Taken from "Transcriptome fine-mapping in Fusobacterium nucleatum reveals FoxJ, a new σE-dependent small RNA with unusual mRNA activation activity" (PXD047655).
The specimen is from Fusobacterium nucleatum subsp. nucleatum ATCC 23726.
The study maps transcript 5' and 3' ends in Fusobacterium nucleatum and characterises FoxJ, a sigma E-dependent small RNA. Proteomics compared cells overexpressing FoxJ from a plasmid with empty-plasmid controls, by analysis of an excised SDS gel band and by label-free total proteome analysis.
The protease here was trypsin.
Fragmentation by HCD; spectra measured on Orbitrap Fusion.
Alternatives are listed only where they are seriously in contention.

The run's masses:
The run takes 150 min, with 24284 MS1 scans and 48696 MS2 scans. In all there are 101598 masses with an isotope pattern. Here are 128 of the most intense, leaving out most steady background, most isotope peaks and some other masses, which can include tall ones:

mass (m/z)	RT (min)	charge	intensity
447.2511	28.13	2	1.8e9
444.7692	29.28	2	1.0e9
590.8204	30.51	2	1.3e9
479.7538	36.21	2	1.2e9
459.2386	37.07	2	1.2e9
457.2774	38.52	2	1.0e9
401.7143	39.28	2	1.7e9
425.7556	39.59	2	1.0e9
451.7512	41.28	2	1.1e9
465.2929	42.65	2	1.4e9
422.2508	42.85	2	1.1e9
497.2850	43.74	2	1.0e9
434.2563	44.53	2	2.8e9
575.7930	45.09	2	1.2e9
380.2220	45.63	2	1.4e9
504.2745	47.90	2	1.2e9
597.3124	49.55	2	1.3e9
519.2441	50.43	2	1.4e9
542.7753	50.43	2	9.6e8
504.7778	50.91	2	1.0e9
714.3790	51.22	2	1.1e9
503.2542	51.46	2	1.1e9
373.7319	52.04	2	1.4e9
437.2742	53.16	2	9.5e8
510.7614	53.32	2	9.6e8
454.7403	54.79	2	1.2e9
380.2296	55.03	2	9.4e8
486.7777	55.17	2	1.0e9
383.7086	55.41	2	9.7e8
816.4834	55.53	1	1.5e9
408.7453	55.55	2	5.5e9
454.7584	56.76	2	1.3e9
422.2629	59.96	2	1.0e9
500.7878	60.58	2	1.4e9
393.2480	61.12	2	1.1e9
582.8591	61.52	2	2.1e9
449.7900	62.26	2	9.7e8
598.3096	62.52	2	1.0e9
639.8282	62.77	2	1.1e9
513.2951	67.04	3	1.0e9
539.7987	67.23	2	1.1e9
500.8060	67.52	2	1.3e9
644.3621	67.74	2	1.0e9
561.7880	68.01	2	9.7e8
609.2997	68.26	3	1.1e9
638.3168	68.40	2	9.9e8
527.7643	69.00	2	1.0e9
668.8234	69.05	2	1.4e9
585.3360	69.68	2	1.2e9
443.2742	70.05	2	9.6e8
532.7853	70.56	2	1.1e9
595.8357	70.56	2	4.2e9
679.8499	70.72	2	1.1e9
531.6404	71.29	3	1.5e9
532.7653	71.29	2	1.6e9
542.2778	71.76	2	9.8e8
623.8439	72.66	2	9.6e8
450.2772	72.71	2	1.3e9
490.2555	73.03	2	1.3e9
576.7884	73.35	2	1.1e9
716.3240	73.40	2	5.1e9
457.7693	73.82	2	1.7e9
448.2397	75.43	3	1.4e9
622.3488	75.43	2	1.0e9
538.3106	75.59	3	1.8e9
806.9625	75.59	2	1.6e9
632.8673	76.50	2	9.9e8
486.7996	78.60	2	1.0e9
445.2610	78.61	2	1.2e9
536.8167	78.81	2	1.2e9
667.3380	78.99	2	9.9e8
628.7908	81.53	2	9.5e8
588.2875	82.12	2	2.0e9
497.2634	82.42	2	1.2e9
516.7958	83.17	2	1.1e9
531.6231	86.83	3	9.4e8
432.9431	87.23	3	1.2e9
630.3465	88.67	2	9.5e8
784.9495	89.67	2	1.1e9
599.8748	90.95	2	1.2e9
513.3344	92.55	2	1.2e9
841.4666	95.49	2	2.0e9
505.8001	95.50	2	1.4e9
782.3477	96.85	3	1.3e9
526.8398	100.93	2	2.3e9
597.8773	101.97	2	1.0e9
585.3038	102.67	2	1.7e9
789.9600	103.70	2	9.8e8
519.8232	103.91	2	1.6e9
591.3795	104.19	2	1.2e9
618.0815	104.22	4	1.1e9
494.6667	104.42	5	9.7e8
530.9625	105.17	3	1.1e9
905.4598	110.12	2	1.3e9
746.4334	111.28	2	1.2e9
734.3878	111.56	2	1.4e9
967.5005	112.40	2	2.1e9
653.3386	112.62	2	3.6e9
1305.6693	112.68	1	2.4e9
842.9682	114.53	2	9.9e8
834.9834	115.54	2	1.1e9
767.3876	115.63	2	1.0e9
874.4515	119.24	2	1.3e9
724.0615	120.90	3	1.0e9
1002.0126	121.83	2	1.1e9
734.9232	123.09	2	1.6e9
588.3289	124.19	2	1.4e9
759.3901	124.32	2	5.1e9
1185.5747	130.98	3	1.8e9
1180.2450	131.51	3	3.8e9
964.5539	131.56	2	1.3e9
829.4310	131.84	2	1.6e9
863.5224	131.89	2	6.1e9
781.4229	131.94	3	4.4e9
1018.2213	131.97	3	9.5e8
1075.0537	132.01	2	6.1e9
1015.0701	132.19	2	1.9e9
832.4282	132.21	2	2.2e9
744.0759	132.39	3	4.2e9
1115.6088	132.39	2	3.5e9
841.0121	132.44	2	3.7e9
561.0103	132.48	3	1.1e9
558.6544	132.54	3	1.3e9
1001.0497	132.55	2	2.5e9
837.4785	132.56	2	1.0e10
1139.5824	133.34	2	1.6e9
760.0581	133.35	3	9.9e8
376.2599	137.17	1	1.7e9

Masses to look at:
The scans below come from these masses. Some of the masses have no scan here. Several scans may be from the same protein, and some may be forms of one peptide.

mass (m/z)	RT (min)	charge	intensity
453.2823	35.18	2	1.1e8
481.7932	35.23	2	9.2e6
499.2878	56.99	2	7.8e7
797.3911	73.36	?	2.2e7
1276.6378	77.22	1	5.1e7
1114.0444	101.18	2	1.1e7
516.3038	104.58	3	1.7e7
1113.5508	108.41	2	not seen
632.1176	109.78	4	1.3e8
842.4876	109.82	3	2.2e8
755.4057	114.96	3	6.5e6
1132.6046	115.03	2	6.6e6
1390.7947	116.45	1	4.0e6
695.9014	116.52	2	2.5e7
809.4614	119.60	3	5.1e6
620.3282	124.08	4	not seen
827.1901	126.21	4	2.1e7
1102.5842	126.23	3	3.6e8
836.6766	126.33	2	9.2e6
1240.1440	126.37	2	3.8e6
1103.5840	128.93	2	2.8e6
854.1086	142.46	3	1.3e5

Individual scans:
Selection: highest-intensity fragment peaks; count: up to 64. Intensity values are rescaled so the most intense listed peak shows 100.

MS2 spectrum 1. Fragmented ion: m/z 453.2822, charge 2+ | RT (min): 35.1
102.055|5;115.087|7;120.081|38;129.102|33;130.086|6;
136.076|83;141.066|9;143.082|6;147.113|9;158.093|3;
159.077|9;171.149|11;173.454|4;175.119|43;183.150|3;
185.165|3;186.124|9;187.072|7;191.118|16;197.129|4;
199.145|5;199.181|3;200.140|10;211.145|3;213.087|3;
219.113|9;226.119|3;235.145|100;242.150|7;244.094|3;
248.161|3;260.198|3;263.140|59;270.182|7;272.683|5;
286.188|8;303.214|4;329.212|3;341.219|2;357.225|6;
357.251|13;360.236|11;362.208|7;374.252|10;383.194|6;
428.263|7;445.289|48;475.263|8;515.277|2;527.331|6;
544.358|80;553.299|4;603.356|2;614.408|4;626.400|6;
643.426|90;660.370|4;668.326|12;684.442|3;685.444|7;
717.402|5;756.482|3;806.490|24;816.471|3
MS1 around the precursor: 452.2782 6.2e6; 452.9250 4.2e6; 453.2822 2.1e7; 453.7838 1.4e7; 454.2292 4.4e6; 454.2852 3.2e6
Fragment matches:
a2: 235.145
y6: 643.426
immonium Y: 136.076
y5: 544.358
b2: 263.140
y4: 445.289
y1: 175.119
y7: 806.490
internal VV-CO: 171.149
y3: 374.252
internal AK: 200.140
y2-NH3: 286.188
internal AA-CO: 115.087
internal VAA: 242.150
internal VVA: 270.182
y4-NH3: 428.263
b3: 362.208
y3-NH3: 357.225
y5-NH3: 527.331
y6-NH3: 626.400
internal AA: 143.082
internal VV: 199.145
y5²⁺: 272.683
y2: 303.214
y1-NH3: 158.093
internal VVAA: 341.219
b6: 603.356
Proposed peptides:
- VYVVAAKR, 99%
Protein: Acetyl-CoA C-acetyltransferase (atoB, D5RE94)

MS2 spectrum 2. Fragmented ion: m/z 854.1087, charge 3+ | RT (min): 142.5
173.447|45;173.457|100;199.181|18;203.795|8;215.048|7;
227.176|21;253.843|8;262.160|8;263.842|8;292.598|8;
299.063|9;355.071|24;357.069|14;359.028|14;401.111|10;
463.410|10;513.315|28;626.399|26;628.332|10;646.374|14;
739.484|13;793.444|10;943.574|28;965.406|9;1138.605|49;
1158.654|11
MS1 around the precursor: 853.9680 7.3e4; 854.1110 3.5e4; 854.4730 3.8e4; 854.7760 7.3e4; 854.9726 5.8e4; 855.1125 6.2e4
Fragment matches:
y5: 513.315
y9: 943.574
y6: 626.399
y7: 739.484
y12: 1158.654
Proposed peptides:
- AGEADLVIAGGTESMSGAGFILPGAIR, 60%
Protein: Acetyl-CoA C-acetyltransferase (atoB, D5RE94), if the peptide is right

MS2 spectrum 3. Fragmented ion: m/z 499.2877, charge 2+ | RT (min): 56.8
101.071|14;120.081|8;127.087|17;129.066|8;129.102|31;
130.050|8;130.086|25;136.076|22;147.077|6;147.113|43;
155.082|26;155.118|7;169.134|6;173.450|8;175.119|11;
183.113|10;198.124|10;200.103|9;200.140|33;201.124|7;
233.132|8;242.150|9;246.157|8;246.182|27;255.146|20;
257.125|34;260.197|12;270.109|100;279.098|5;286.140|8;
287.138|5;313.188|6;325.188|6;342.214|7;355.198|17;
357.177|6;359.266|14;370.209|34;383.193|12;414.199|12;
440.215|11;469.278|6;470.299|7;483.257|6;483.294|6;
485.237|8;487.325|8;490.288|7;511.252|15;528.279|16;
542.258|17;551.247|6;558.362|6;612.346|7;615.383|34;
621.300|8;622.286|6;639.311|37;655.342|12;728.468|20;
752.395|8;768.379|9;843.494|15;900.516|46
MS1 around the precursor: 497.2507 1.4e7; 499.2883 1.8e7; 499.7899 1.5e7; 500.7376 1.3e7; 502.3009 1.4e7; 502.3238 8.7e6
Fragment matches:
b3: 270.109
y9: 900.516
y1: 147.113
b7: 639.311
internal LGAQ: 370.209
y6: 615.383
internal GAQ: 257.125
y1-H2O: 129.102
y2: 246.182
b2: 155.082
y1-NH3: 130.086
y7: 728.468
a2: 127.087
a4: 355.198
b6: 511.252
y8: 843.494
y3: 359.266
immonium Q: 101.071
b4: 383.193
b5: 440.215
internal AQ: 200.103
internal QI: 242.150
y4: 487.325
b7-H2O: 621.300
internal GA: 129.066
b8: 752.395
internal GDL: 286.140
parent-H2O²⁺: 490.288
y4-NH3: 470.299
internal AQI: 313.188
a6: 483.257
internal DLGA: 357.177
b7-NH3: 622.286
y5: 558.362
Proposed peptides:
- PGDLGAQIVK, 99%
Protein: Acetyl-CoA C-acetyltransferase (atoB, D5RE94)

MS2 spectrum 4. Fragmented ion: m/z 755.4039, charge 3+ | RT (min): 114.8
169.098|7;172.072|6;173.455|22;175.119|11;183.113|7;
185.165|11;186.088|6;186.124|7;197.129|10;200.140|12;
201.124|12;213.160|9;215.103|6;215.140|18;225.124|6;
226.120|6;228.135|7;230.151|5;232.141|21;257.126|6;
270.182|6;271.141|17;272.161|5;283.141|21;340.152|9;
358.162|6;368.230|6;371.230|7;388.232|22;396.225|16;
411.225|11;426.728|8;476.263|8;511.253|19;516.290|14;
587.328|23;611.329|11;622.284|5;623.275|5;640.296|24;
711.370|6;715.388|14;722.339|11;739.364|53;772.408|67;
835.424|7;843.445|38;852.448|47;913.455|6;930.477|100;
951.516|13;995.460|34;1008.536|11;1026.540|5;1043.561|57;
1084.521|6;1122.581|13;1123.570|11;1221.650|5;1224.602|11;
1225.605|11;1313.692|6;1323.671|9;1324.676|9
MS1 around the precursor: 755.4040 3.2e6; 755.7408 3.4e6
Fragment matches:
y10: 930.477
y8: 772.408
y11: 1043.561
b7: 739.364
b8: 852.448
y9: 843.445
b6: 640.296
y6: 587.328
y4: 388.232
y2: 232.141
b3: 283.141
b5: 511.253
internal VGN: 271.141
b4: 396.225
y7: 715.388
y5: 516.290
b11: 1122.581
b9: 951.516
internal NI-CO: 200.140
internal LS: 201.124
internal VI-CO: 185.165
b10: 1008.536
y1: 175.119
b7-NH3: 722.339
internal VI: 213.160
internal IDE-H2O: 340.152
internal LS-H2O: 183.113
b2: 169.098
internal NI: 228.135
b8-NH3: 835.424
internal VLSA: 371.230
a4: 368.230
internal AGQ: 257.126
a7: 711.370
internal IVG: 270.182
internal IDE: 358.162
y10-NH3: 913.455
y14: 1313.692
internal AN: 186.088
internal GN: 172.072
internal LSA: 272.161
y11-NH3: 1026.540
b12: 1221.650
b6-H2O: 622.284
b6-NH3: 623.275
Proposed peptides:
- PANIDEVIVGNVLSAGQAQGVGR, 99%
Protein: Acetyl-CoA C-acetyltransferase (atoB, D5RE94)

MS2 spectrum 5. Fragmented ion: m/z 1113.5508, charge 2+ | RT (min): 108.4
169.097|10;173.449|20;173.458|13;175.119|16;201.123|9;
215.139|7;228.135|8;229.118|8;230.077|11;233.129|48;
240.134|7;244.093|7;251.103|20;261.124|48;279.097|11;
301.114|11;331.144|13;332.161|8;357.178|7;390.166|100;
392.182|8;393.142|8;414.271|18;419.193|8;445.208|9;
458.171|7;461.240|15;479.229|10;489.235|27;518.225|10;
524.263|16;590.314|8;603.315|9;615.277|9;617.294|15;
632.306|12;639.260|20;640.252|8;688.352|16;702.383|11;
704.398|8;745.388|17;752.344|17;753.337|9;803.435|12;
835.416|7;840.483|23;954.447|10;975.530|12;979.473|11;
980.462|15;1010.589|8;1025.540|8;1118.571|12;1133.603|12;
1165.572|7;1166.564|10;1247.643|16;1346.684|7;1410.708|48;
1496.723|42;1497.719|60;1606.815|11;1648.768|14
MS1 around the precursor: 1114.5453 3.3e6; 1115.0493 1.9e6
Fragment matches:
y14+i: 1497.719
y2-NH3: 261.124
y14: 1496.723
y6: 639.260
y7: 752.344
b12: 1247.643
y9: 979.473
y5: 479.229
y11: 1165.572
Proposed peptides:
- AGIPYEVPAYSVNIIC(cam)GSGMK, 90%
Protein: Acetyl-CoA C-acetyltransferase (atoB, D5RE94)

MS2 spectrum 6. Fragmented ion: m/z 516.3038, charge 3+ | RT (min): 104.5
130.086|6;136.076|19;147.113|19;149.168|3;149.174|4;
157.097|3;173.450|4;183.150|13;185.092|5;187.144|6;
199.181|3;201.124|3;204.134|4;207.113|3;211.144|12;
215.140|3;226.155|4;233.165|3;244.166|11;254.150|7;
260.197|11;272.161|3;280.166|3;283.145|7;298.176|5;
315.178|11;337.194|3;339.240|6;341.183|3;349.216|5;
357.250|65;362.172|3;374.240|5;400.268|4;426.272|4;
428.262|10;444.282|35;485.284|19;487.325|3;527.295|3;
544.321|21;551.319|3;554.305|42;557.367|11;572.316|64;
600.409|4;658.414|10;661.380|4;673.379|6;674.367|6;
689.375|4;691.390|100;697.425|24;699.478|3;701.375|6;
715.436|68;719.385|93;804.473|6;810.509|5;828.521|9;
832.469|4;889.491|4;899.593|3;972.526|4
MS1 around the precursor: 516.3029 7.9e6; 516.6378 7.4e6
Fragment matches:
a7: 691.390
b7: 719.385
y7: 715.436
y3: 357.250
b6: 572.316
b6-H2O: 554.305
y4: 444.282
y7-H2O: 697.425
a6: 544.321
b5: 485.284
y1: 147.113
internal PL-CO: 183.150
internal PL: 211.144
y5: 557.367
y2: 260.197
b3: 315.178
y6: 658.414
b4: 428.262
y8: 828.521
internal SAI-H2O: 254.150
y1-NH3: 130.086
a8: 804.473
y3-H2O: 339.240
b7-H2O: 701.375
internal TL-CO: 187.144
internal LSP: 298.176
y7-H2O²⁺: 349.216
y8-H2O: 810.509
internal SP: 185.092
b9: 889.491
a4: 400.268
y4-H2O: 426.272
b10-H2O: 972.526
b8: 832.469
internal SP-CO: 157.097
internal LS: 201.124
y11-H2O²⁺: 551.319
internal TL: 215.140
internal SAI: 272.161
internal LSP-H2O: 280.166
Proposed peptides:
- RSAIGSFLGTLSPLK, 99%
Protein: Acetyl-CoA C-acetyltransferase (atoB, D5RE94)

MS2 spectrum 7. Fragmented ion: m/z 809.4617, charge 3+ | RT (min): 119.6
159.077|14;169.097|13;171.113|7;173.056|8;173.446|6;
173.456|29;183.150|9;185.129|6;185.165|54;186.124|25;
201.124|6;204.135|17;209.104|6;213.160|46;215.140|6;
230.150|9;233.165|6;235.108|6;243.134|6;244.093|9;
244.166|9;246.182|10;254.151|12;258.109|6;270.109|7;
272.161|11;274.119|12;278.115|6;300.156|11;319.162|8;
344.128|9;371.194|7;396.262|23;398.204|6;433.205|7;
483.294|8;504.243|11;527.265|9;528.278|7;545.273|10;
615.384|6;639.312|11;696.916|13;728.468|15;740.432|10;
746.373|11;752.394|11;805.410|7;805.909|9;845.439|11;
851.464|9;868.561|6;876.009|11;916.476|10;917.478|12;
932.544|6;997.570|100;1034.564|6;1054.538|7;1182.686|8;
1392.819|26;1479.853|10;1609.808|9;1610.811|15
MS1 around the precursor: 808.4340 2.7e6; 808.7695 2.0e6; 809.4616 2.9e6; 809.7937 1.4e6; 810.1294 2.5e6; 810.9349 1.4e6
Relative to scan 3, the neutral mass is about 1428.80 Da heavier. Shared peaks include scan 3's y2, y6 and y7.
Fragment matches:
y10: 997.570
y13: 1392.819
internal PLK(cam): 396.262
y7: 728.468
b2: 159.077
y13²⁺: 696.916
b3-H2O: 254.151
b3: 272.161
y17²⁺: 876.009
b6-H2O: 545.273
y14²⁺: 740.432
y14: 1479.853
y2: 246.182
y4²⁺: 244.166
internal SPLK(cam): 483.294
y11: 1182.686
internal PGD: 270.109
y18²⁺: 932.544
y6: 615.384
b5-H2O: 398.204
Proposed peptides:
- SAIGSFLGTLSPLK(cam)PGDLGAQIVK, 75%
Protein: Acetyl-CoA C-acetyltransferase (atoB, D5RE94), if the peptide is right

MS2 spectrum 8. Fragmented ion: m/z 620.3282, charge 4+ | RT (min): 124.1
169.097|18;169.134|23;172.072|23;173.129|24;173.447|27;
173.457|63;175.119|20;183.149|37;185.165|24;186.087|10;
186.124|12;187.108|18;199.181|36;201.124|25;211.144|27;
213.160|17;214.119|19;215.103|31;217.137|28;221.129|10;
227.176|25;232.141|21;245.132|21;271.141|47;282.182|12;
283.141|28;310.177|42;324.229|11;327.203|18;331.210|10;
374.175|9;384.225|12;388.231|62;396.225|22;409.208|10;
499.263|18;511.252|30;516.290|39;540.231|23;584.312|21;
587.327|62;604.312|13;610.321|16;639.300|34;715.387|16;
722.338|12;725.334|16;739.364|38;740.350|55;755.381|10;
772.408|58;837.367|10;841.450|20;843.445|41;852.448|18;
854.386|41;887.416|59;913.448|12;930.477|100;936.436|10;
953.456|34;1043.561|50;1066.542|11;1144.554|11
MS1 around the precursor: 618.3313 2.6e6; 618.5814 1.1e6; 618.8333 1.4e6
Relative to scan 4, the neutral mass is about 214.09 Da heavier. The peaks in common include scan 4's y4, y5, y6, y7, y8, y9, y10 and y11. Moved by the same mass: that scan's b4 to 610.321 (b6 here), b6 to 854.386 (b8 here), b7 to 953.456 (b9 here), b8 to 1066.542 (b10 here).
Fragment matches:
y10: 930.477
y6: 587.327
y4: 388.231
y8: 772.408
y11: 1043.561
internal VGN: 271.141
b8: 854.386
y9: 843.445
y5: 516.290
b9: 953.456
b2: 215.103
internal PANID: 511.252
internal PAN: 283.141
internal LS: 201.124
internal VI-CO: 185.165
internal LS-CO: 173.129
internal GN: 172.072
internal PANI: 396.225
y2: 232.141
y1: 175.119
internal NV: 214.119
internal PA: 169.097
internal NVL: 327.203
a2: 187.108
y5-NH3: 499.263
internal VI: 213.160
b6: 610.321
y7: 715.387
internal IVGN: 384.225
internal NV-CO: 186.124
y10-NH3: 913.448
b10: 1066.542
y8-NH3: 755.381
b8-NH3: 837.367
b9-NH3: 936.436
internal AN: 186.087
y3: 331.210
Proposed peptides:
- VDPANIDEVIVGNVLSAGQAQGVGR, 99%
Protein: Acetyl-CoA C-acetyltransferase (atoB, D5RE94)

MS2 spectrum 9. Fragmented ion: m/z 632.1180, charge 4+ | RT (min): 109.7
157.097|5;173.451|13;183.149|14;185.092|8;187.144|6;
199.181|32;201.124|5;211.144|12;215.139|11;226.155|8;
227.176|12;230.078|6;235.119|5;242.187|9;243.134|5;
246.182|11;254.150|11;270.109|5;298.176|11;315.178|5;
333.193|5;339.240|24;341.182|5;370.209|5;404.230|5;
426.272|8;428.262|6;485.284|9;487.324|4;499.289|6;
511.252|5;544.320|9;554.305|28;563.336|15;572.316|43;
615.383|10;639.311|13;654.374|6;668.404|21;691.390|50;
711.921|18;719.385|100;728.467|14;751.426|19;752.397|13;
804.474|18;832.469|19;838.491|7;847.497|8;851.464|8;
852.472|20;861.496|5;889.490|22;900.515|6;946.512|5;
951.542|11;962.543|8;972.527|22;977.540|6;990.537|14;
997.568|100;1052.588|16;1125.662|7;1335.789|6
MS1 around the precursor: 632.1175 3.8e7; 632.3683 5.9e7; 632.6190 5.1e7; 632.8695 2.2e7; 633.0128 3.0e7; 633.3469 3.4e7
Relative to scan 6, the neutral mass is about 978.55 Da heavier. Recurring here: that scan's b3, b4, b5, b6, b7, b8 and b9. Moved by the same mass: scan 6's y1 to 1125.662 (y11 here), y3 to 1335.789 (y13 here).
Fragment matches:
b7: 719.385
y10: 997.568
a7: 691.390
b6: 572.316
b6-H2O: 554.305
internal PLK: 339.240
b9: 889.490
b10-H2O: 972.527
y13²⁺: 668.404
b8: 832.469
b16-H2O²⁺: 804.474
y14²⁺: 711.921
y11²⁺: 563.336
y7: 728.467
b10: 990.537
internal PL-CO: 183.149
internal PL: 211.144
internal TL: 215.139
y2: 246.182
internal LSP: 298.176
y6: 615.383
a6: 544.320
b5: 485.284
internal LK: 242.187
a10: 962.543
y17²⁺: 847.497
internal SP: 185.092
internal KP: 226.155
internal SPLK: 426.272
y11: 1125.662
y17-H2O²⁺: 838.491
y13: 1335.789
internal TL-CO: 187.144
y9: 900.515
y10²⁺: 499.289
b4: 428.262
internal LGAQ: 370.209
internal LS: 201.124
internal SP-CO: 157.097
internal PGD: 270.109
b3: 315.178
a9: 861.496
internal PGDLGA: 511.252
y4: 487.324
Proposed peptides:
- RSAIGSFLGTLSPLKPGDLGAQIVK, 99%
Protein: Acetyl-CoA C-acetyltransferase (atoB, D5RE94)
Probable second peptide in the scan: LLELDNFTVTPHLAWK [z=3] - b2 227.176, y2 333.193, y3 404.230, y5 654.374, y6 751.426, y7 852.472, y8 951.542, y9 1052.588

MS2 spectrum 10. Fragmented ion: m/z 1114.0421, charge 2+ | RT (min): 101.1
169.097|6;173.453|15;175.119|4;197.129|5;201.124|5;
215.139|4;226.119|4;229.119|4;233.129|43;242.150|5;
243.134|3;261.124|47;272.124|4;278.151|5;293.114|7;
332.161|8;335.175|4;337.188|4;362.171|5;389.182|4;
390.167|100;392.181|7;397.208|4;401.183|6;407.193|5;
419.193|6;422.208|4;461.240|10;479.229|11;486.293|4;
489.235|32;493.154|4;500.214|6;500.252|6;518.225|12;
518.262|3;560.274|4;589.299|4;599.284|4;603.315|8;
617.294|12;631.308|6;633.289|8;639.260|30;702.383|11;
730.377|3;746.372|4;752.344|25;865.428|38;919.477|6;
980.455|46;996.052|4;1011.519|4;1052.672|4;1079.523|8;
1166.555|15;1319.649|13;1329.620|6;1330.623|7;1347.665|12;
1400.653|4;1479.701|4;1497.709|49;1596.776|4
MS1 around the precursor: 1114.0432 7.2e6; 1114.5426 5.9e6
Relative to scan 5, the neutral mass is about 0.98 Da heavier. Shared peaks include that scan's y5, y6 and y7. Shifted by that mass: that scan's y9 to 980.455, y11 to 1166.555, y14 to 1497.709.
Fragment matches:
internal PYE: 390.167
y14: 1497.709
y2-NH3: 261.124
y9: 980.455
y8: 865.428
internal PYEV: 489.235
y6: 639.260
y7: 752.344
y11: 1166.555
y5: 479.229
a7: 702.383
internal PAY: 332.161
a6: 603.315
internal PAYSVN(deam): 633.289
y10: 1079.523
y12+i: 1330.623
internal YEV: 392.181
internal YE: 293.114
y12: 1329.620
internal PAYS: 419.193
internal PA: 169.097
b6: 631.308
y2: 278.151
b3: 242.150
internal EV-CO: 201.124
internal VP: 197.129
y13: 1400.653
y14-H2O: 1479.701
y3: 335.175
internal EVPA: 397.208
y4: 422.208
y15: 1596.776
internal EV: 229.119
internal PAYSV: 518.262
b7: 730.377
Proposed peptides:
- AGIPYEVPAYSVN(deam)IIC(cam)GSGMK, 99%
Protein: Acetyl-CoA C-acetyltransferase (atoB, D5RE94)

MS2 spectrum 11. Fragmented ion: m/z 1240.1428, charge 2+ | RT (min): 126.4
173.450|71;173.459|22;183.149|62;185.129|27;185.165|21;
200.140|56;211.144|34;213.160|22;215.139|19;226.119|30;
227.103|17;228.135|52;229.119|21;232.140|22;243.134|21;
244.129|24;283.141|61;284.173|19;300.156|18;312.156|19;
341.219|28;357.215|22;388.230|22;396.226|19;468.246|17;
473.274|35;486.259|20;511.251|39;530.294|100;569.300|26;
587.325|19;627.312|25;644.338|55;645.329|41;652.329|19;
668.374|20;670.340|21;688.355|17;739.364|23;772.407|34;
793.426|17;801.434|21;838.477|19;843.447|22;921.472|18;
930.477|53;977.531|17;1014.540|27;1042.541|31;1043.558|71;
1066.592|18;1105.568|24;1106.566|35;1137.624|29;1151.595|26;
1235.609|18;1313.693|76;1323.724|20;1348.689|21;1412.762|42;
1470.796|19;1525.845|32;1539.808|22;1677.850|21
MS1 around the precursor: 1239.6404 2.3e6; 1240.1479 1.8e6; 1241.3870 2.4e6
Compared with scan 8, the neutral mass is about 0.99 Da heavier. Shared peaks include scan 8's y2, y4, y6, y8, y9, y10 and y11.
Fragment matches:
y14: 1313.693
y11: 1043.558
y10: 930.477
y15: 1412.762
y8: 772.407
y16: 1525.845
y2: 232.140
y9: 843.447
y4: 388.230
y6: 587.325
b3: 312.156
internal AN(deam)I: 300.156
Proposed peptides:
- VDPAN(deam)IDEVIVGNVLSAGQAQGVGR, 80%
Protein: Acetyl-CoA C-acetyltransferase (atoB, D5RE94), if the peptide is right

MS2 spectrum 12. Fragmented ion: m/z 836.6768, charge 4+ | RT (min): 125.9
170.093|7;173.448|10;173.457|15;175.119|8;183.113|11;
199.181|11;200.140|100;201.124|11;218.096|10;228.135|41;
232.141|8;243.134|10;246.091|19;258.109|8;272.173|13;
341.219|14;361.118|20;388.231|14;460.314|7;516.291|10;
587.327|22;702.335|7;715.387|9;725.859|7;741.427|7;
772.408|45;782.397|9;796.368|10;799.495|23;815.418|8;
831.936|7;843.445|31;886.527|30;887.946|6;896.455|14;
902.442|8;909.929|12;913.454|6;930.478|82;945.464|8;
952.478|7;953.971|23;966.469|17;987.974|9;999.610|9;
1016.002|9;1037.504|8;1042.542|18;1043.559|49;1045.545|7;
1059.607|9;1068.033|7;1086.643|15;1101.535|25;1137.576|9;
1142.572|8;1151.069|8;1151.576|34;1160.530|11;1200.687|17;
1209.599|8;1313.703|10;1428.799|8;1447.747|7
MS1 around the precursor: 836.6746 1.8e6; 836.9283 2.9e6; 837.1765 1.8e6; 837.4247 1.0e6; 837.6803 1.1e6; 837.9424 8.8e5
Relative to scan 8, this peptide measures about 865.39 Da heavier. The peaks in common include that scan's y4, y5, y6, y7, y8, y9, y10 and y11.
Fragment matches:
a2: 200.140
y10: 930.478
y11: 1043.559
y8: 772.408
b2: 228.135
y23²⁺: 1151.576
y9: 843.445
b20²⁺: 1101.535
y19²⁺: 953.971
y6: 587.327
b9: 1042.542
b17²⁺: 966.469
b3: 341.219
y4: 388.231
y18²⁺: 896.455
b16²⁺: 909.929
internal LS-H2O: 183.113
internal LS: 201.124
y5: 516.291
internal LE: 243.134
y14: 1313.703
b18²⁺: 1016.002
y7: 715.387
y1: 175.119
y19-NH3²⁺: 945.464
y2: 232.141
b21²⁺: 1151.069
y10-NH3: 913.454
y18-NH3²⁺: 887.946
Proposed peptides:
- NILEETKVDPANIDEVIVGNVLSAGQAQGVGR with a calcium ion in place of two protons (+37.947 Da) (unlocalised), 90%
Protein: Acetyl-CoA C-acetyltransferase (atoB, D5RE94)

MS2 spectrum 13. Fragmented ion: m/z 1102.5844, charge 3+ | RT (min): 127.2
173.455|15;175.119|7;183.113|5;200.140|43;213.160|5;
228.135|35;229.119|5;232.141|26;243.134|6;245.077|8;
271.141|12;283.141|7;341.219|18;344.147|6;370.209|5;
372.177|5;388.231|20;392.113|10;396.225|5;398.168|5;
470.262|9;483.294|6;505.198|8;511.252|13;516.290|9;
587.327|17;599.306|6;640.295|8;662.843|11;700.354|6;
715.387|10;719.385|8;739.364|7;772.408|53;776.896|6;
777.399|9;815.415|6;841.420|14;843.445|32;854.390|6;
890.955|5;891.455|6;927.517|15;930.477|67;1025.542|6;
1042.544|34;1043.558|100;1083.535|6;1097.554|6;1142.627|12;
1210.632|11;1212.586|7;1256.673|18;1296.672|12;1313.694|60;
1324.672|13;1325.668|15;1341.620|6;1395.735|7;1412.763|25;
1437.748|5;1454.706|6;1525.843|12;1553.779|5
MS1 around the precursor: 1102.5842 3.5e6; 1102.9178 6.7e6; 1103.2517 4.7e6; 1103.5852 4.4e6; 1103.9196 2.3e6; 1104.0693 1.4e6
Compared with scan 12, the neutral mass is about 37.95 Da lighter. Shared peaks include scan 12's y5, y6, y7, y8, y9, y10, y11 and y14. Moved by the same mass, divided by the ion's charge: scan 12's b16²⁺ to 890.955.
Fragment matches:
y11: 1043.558
y10: 930.477
y14: 1313.694
y8: 772.408
a2: 200.140
b2: 228.135
b9: 1042.544
y9: 843.445
y2: 232.141
y15: 1412.763
y4: 388.231
y13: 1256.673
b3: 341.219
y6: 587.327
b12+i: 1325.668
b8: 927.517
b15²⁺: 841.420
internal PANID: 511.252
b12: 1324.672
internal VGN: 271.141
y12: 1142.627
y14-NH3: 1296.672
y16: 1525.843
b11: 1210.632
b12²⁺: 662.843
y7: 715.387
y5: 516.290
b4: 470.262
b14²⁺+i: 777.399
internal PANIDE: 640.295
internal DE: 245.077
b13²⁺: 719.385
y1: 175.119
internal PAN: 283.141
b27²⁺: 1395.735
b6: 700.354
b5: 599.306
b14²⁺: 776.896
internal DEV: 344.147
b16²⁺+i: 891.455
internal LE: 243.134
b19²⁺: 1025.542
internal LEE: 372.177
b13: 1437.748
internal PANI: 396.225
internal VI: 213.160
internal ID: 229.119
internal VGNV: 370.209
internal DPAN: 398.168
b16²⁺: 890.955
Proposed peptides:
- NILEETKVDPANIDEVIVGNVLSAGQAQGVGR, 99%
Protein: Acetyl-CoA C-acetyltransferase (atoB, D5RE94)

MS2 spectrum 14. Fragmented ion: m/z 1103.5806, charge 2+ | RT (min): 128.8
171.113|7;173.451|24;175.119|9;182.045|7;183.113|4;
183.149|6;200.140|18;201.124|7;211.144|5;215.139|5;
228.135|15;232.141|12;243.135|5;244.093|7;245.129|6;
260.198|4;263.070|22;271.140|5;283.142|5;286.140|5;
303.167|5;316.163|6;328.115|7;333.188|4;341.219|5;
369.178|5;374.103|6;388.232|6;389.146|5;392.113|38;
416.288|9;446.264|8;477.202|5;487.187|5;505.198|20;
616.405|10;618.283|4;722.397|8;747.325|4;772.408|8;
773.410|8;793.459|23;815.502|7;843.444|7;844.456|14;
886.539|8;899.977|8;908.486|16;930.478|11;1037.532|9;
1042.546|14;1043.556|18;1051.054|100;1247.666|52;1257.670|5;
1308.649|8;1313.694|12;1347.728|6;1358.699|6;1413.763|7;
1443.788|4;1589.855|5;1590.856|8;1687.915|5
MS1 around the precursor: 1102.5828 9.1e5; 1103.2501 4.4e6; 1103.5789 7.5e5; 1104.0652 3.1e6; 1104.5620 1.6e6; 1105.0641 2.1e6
Fragment matches:
b2: 263.070
y6: 616.405
y4: 416.288
y9: 886.539
y15+i: 1590.856
y14-NH3²⁺: 722.397
y8: 815.502
b3-NH3: 374.103
y13: 1347.728
b4-NH3: 487.187
y15: 1589.855
y14-NH3: 1443.788
y2: 260.198
Proposed peptides:
- DM(ox)QLIELNEAFAAQSLGVIK, 90%
Protein: a variant or close relative of Acetyl-CoA C-acetyltransferase (atoB, D5RE94)

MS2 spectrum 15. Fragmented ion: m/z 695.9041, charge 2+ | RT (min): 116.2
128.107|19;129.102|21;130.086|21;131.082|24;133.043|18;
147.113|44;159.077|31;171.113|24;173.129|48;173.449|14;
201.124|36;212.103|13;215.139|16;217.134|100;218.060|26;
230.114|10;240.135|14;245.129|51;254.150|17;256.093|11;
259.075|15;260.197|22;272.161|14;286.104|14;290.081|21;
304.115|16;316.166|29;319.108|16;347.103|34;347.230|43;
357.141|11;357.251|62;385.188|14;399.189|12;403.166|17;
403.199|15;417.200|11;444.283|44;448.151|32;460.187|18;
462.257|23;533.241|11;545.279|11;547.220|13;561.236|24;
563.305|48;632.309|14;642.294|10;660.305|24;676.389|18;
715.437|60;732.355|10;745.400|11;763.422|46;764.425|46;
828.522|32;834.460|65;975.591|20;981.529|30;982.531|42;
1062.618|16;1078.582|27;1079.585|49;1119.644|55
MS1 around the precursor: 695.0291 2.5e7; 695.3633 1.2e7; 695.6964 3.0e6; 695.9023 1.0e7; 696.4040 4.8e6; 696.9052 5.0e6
Compared with scan 6, this peptide measures about 156.10 Da lighter. Recurring here: scan 6's y1, y2, y3, y4, y7 and y8. Shifted by that mass: that scan's b3 to 159.077 (b2 here), b4 to 272.161 (b3 here).
Fragment matches:
y3: 357.251
y7: 715.437
y11: 1119.644
y4: 444.283
y1: 147.113
y8: 828.522
b2: 159.077
a2: 131.082
y2: 260.197
y1-H2O: 129.102
y1-NH3: 130.086
y9: 975.591
b3-H2O: 254.150
y10: 1062.618
b3: 272.161
b6-H2O: 545.279
Proposed peptides:
- SAIGSFLGTLSPLK, 99%
Protein: Acetyl-CoA C-acetyltransferase (atoB, D5RE94)

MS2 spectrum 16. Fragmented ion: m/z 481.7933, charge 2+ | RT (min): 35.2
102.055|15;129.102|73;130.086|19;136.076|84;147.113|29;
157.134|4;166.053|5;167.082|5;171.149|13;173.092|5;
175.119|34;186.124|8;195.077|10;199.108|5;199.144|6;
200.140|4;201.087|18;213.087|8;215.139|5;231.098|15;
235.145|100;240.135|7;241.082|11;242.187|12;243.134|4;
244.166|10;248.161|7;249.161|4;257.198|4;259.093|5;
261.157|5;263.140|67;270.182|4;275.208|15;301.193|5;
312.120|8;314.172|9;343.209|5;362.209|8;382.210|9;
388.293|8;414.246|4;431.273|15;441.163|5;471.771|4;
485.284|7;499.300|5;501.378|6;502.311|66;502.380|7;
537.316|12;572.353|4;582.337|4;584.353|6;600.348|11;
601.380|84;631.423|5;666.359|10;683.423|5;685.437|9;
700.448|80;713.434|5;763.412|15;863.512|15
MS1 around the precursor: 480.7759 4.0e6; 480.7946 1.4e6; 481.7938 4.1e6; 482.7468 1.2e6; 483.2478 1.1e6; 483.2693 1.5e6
Against scan 1, this peptide measures about 57.02 Da heavier. The peaks in common include scan 1's b2, b3 and y1. Shifted by that mass, divided by the ion's charge: scan 1's y3 to 431.273, y4 to 502.311, y5 to 601.380, y5²⁺ to 301.193, y6 to 700.448.
Fragment matches:
a2: 235.145
y5: 601.380
immonium Y: 136.076
y6: 700.448
b2: 263.140
y4: 502.311
y1: 175.119
y7: 863.512
y3: 431.273
internal VV-CO: 171.149
b3: 362.209
y4-NH3: 485.284
internal VV: 199.144
y5-NH3: 584.353
y6-NH3: 683.423
y2-NH3: 343.209
y5²⁺: 301.193
y3-NH3: 414.246
internal VVA: 270.182
Proposed peptides:
- VYVVAAK(cam)R, 75%
Protein: Acetyl-CoA C-acetyltransferase (atoB, D5RE94), if the peptide is right

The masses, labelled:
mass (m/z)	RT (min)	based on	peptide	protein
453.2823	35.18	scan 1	VYVVAAKR	atoB
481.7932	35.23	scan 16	VYVVAAK(cam)R (uncertain)	atoB, if the peptide is right
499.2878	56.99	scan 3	PGDLGAQIVK	atoB
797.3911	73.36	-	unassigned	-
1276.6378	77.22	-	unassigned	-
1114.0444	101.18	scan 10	AGIPYEVPAYSVN(deam)IIC(cam)GSGMK	atoB
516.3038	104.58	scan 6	RSAIGSFLGTLSPLK	atoB
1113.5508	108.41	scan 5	AGIPYEVPAYSVNIIC(cam)GSGMK	atoB
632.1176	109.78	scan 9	RSAIGSFLGTLSPLKPGDLGAQIVK	atoB
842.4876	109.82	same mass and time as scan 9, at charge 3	RSAIGSFLGTLSPLKPGDLGAQIVK	atoB
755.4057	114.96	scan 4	PANIDEVIVGNVLSAGQAQGVGR	atoB
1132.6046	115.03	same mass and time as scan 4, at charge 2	PANIDEVIVGNVLSAGQAQGVGR	atoB
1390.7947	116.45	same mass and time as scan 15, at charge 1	SAIGSFLGTLSPLK	atoB
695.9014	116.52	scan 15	SAIGSFLGTLSPLK	atoB
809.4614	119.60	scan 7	SAIGSFLGTLSPLK(cam)PGDLGAQIVK (uncertain)	atoB, if the peptide is right
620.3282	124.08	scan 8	VDPANIDEVIVGNVLSAGQAQGVGR	atoB
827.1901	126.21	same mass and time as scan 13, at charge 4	NILEETKVDPANIDEVIVGNVLSAGQAQGVGR	atoB
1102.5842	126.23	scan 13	NILEETKVDPANIDEVIVGNVLSAGQAQGVGR	atoB
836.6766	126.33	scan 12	NILEETKVDPANIDEVIVGNVLSAGQAQGVGR, carrying a calcium ion in place of two protons (+37.947 Da) at an undetermined site	atoB
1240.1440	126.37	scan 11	VDPAN(deam)IDEVIVGNVLSAGQAQGVGR (uncertain)	atoB, if the peptide is right
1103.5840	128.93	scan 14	DM(ox)QLIELNEAFAAQSLGVIK	a variant or close relative of atoB
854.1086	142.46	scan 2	AGEADLVIAGGTESMSGAGFILPGAIR (uncertain)	atoB, if the peptide is right

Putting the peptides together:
- Scans 1, 3, 4, 5, 6, 8, 9, 10, 12, 13, 14 and 15: 10 peptides of Acetyl-CoA C-acetyltransferase (atoB, D5RE94) or of its close relatives. Scans 2, 7, 11 and 16 may belong here too.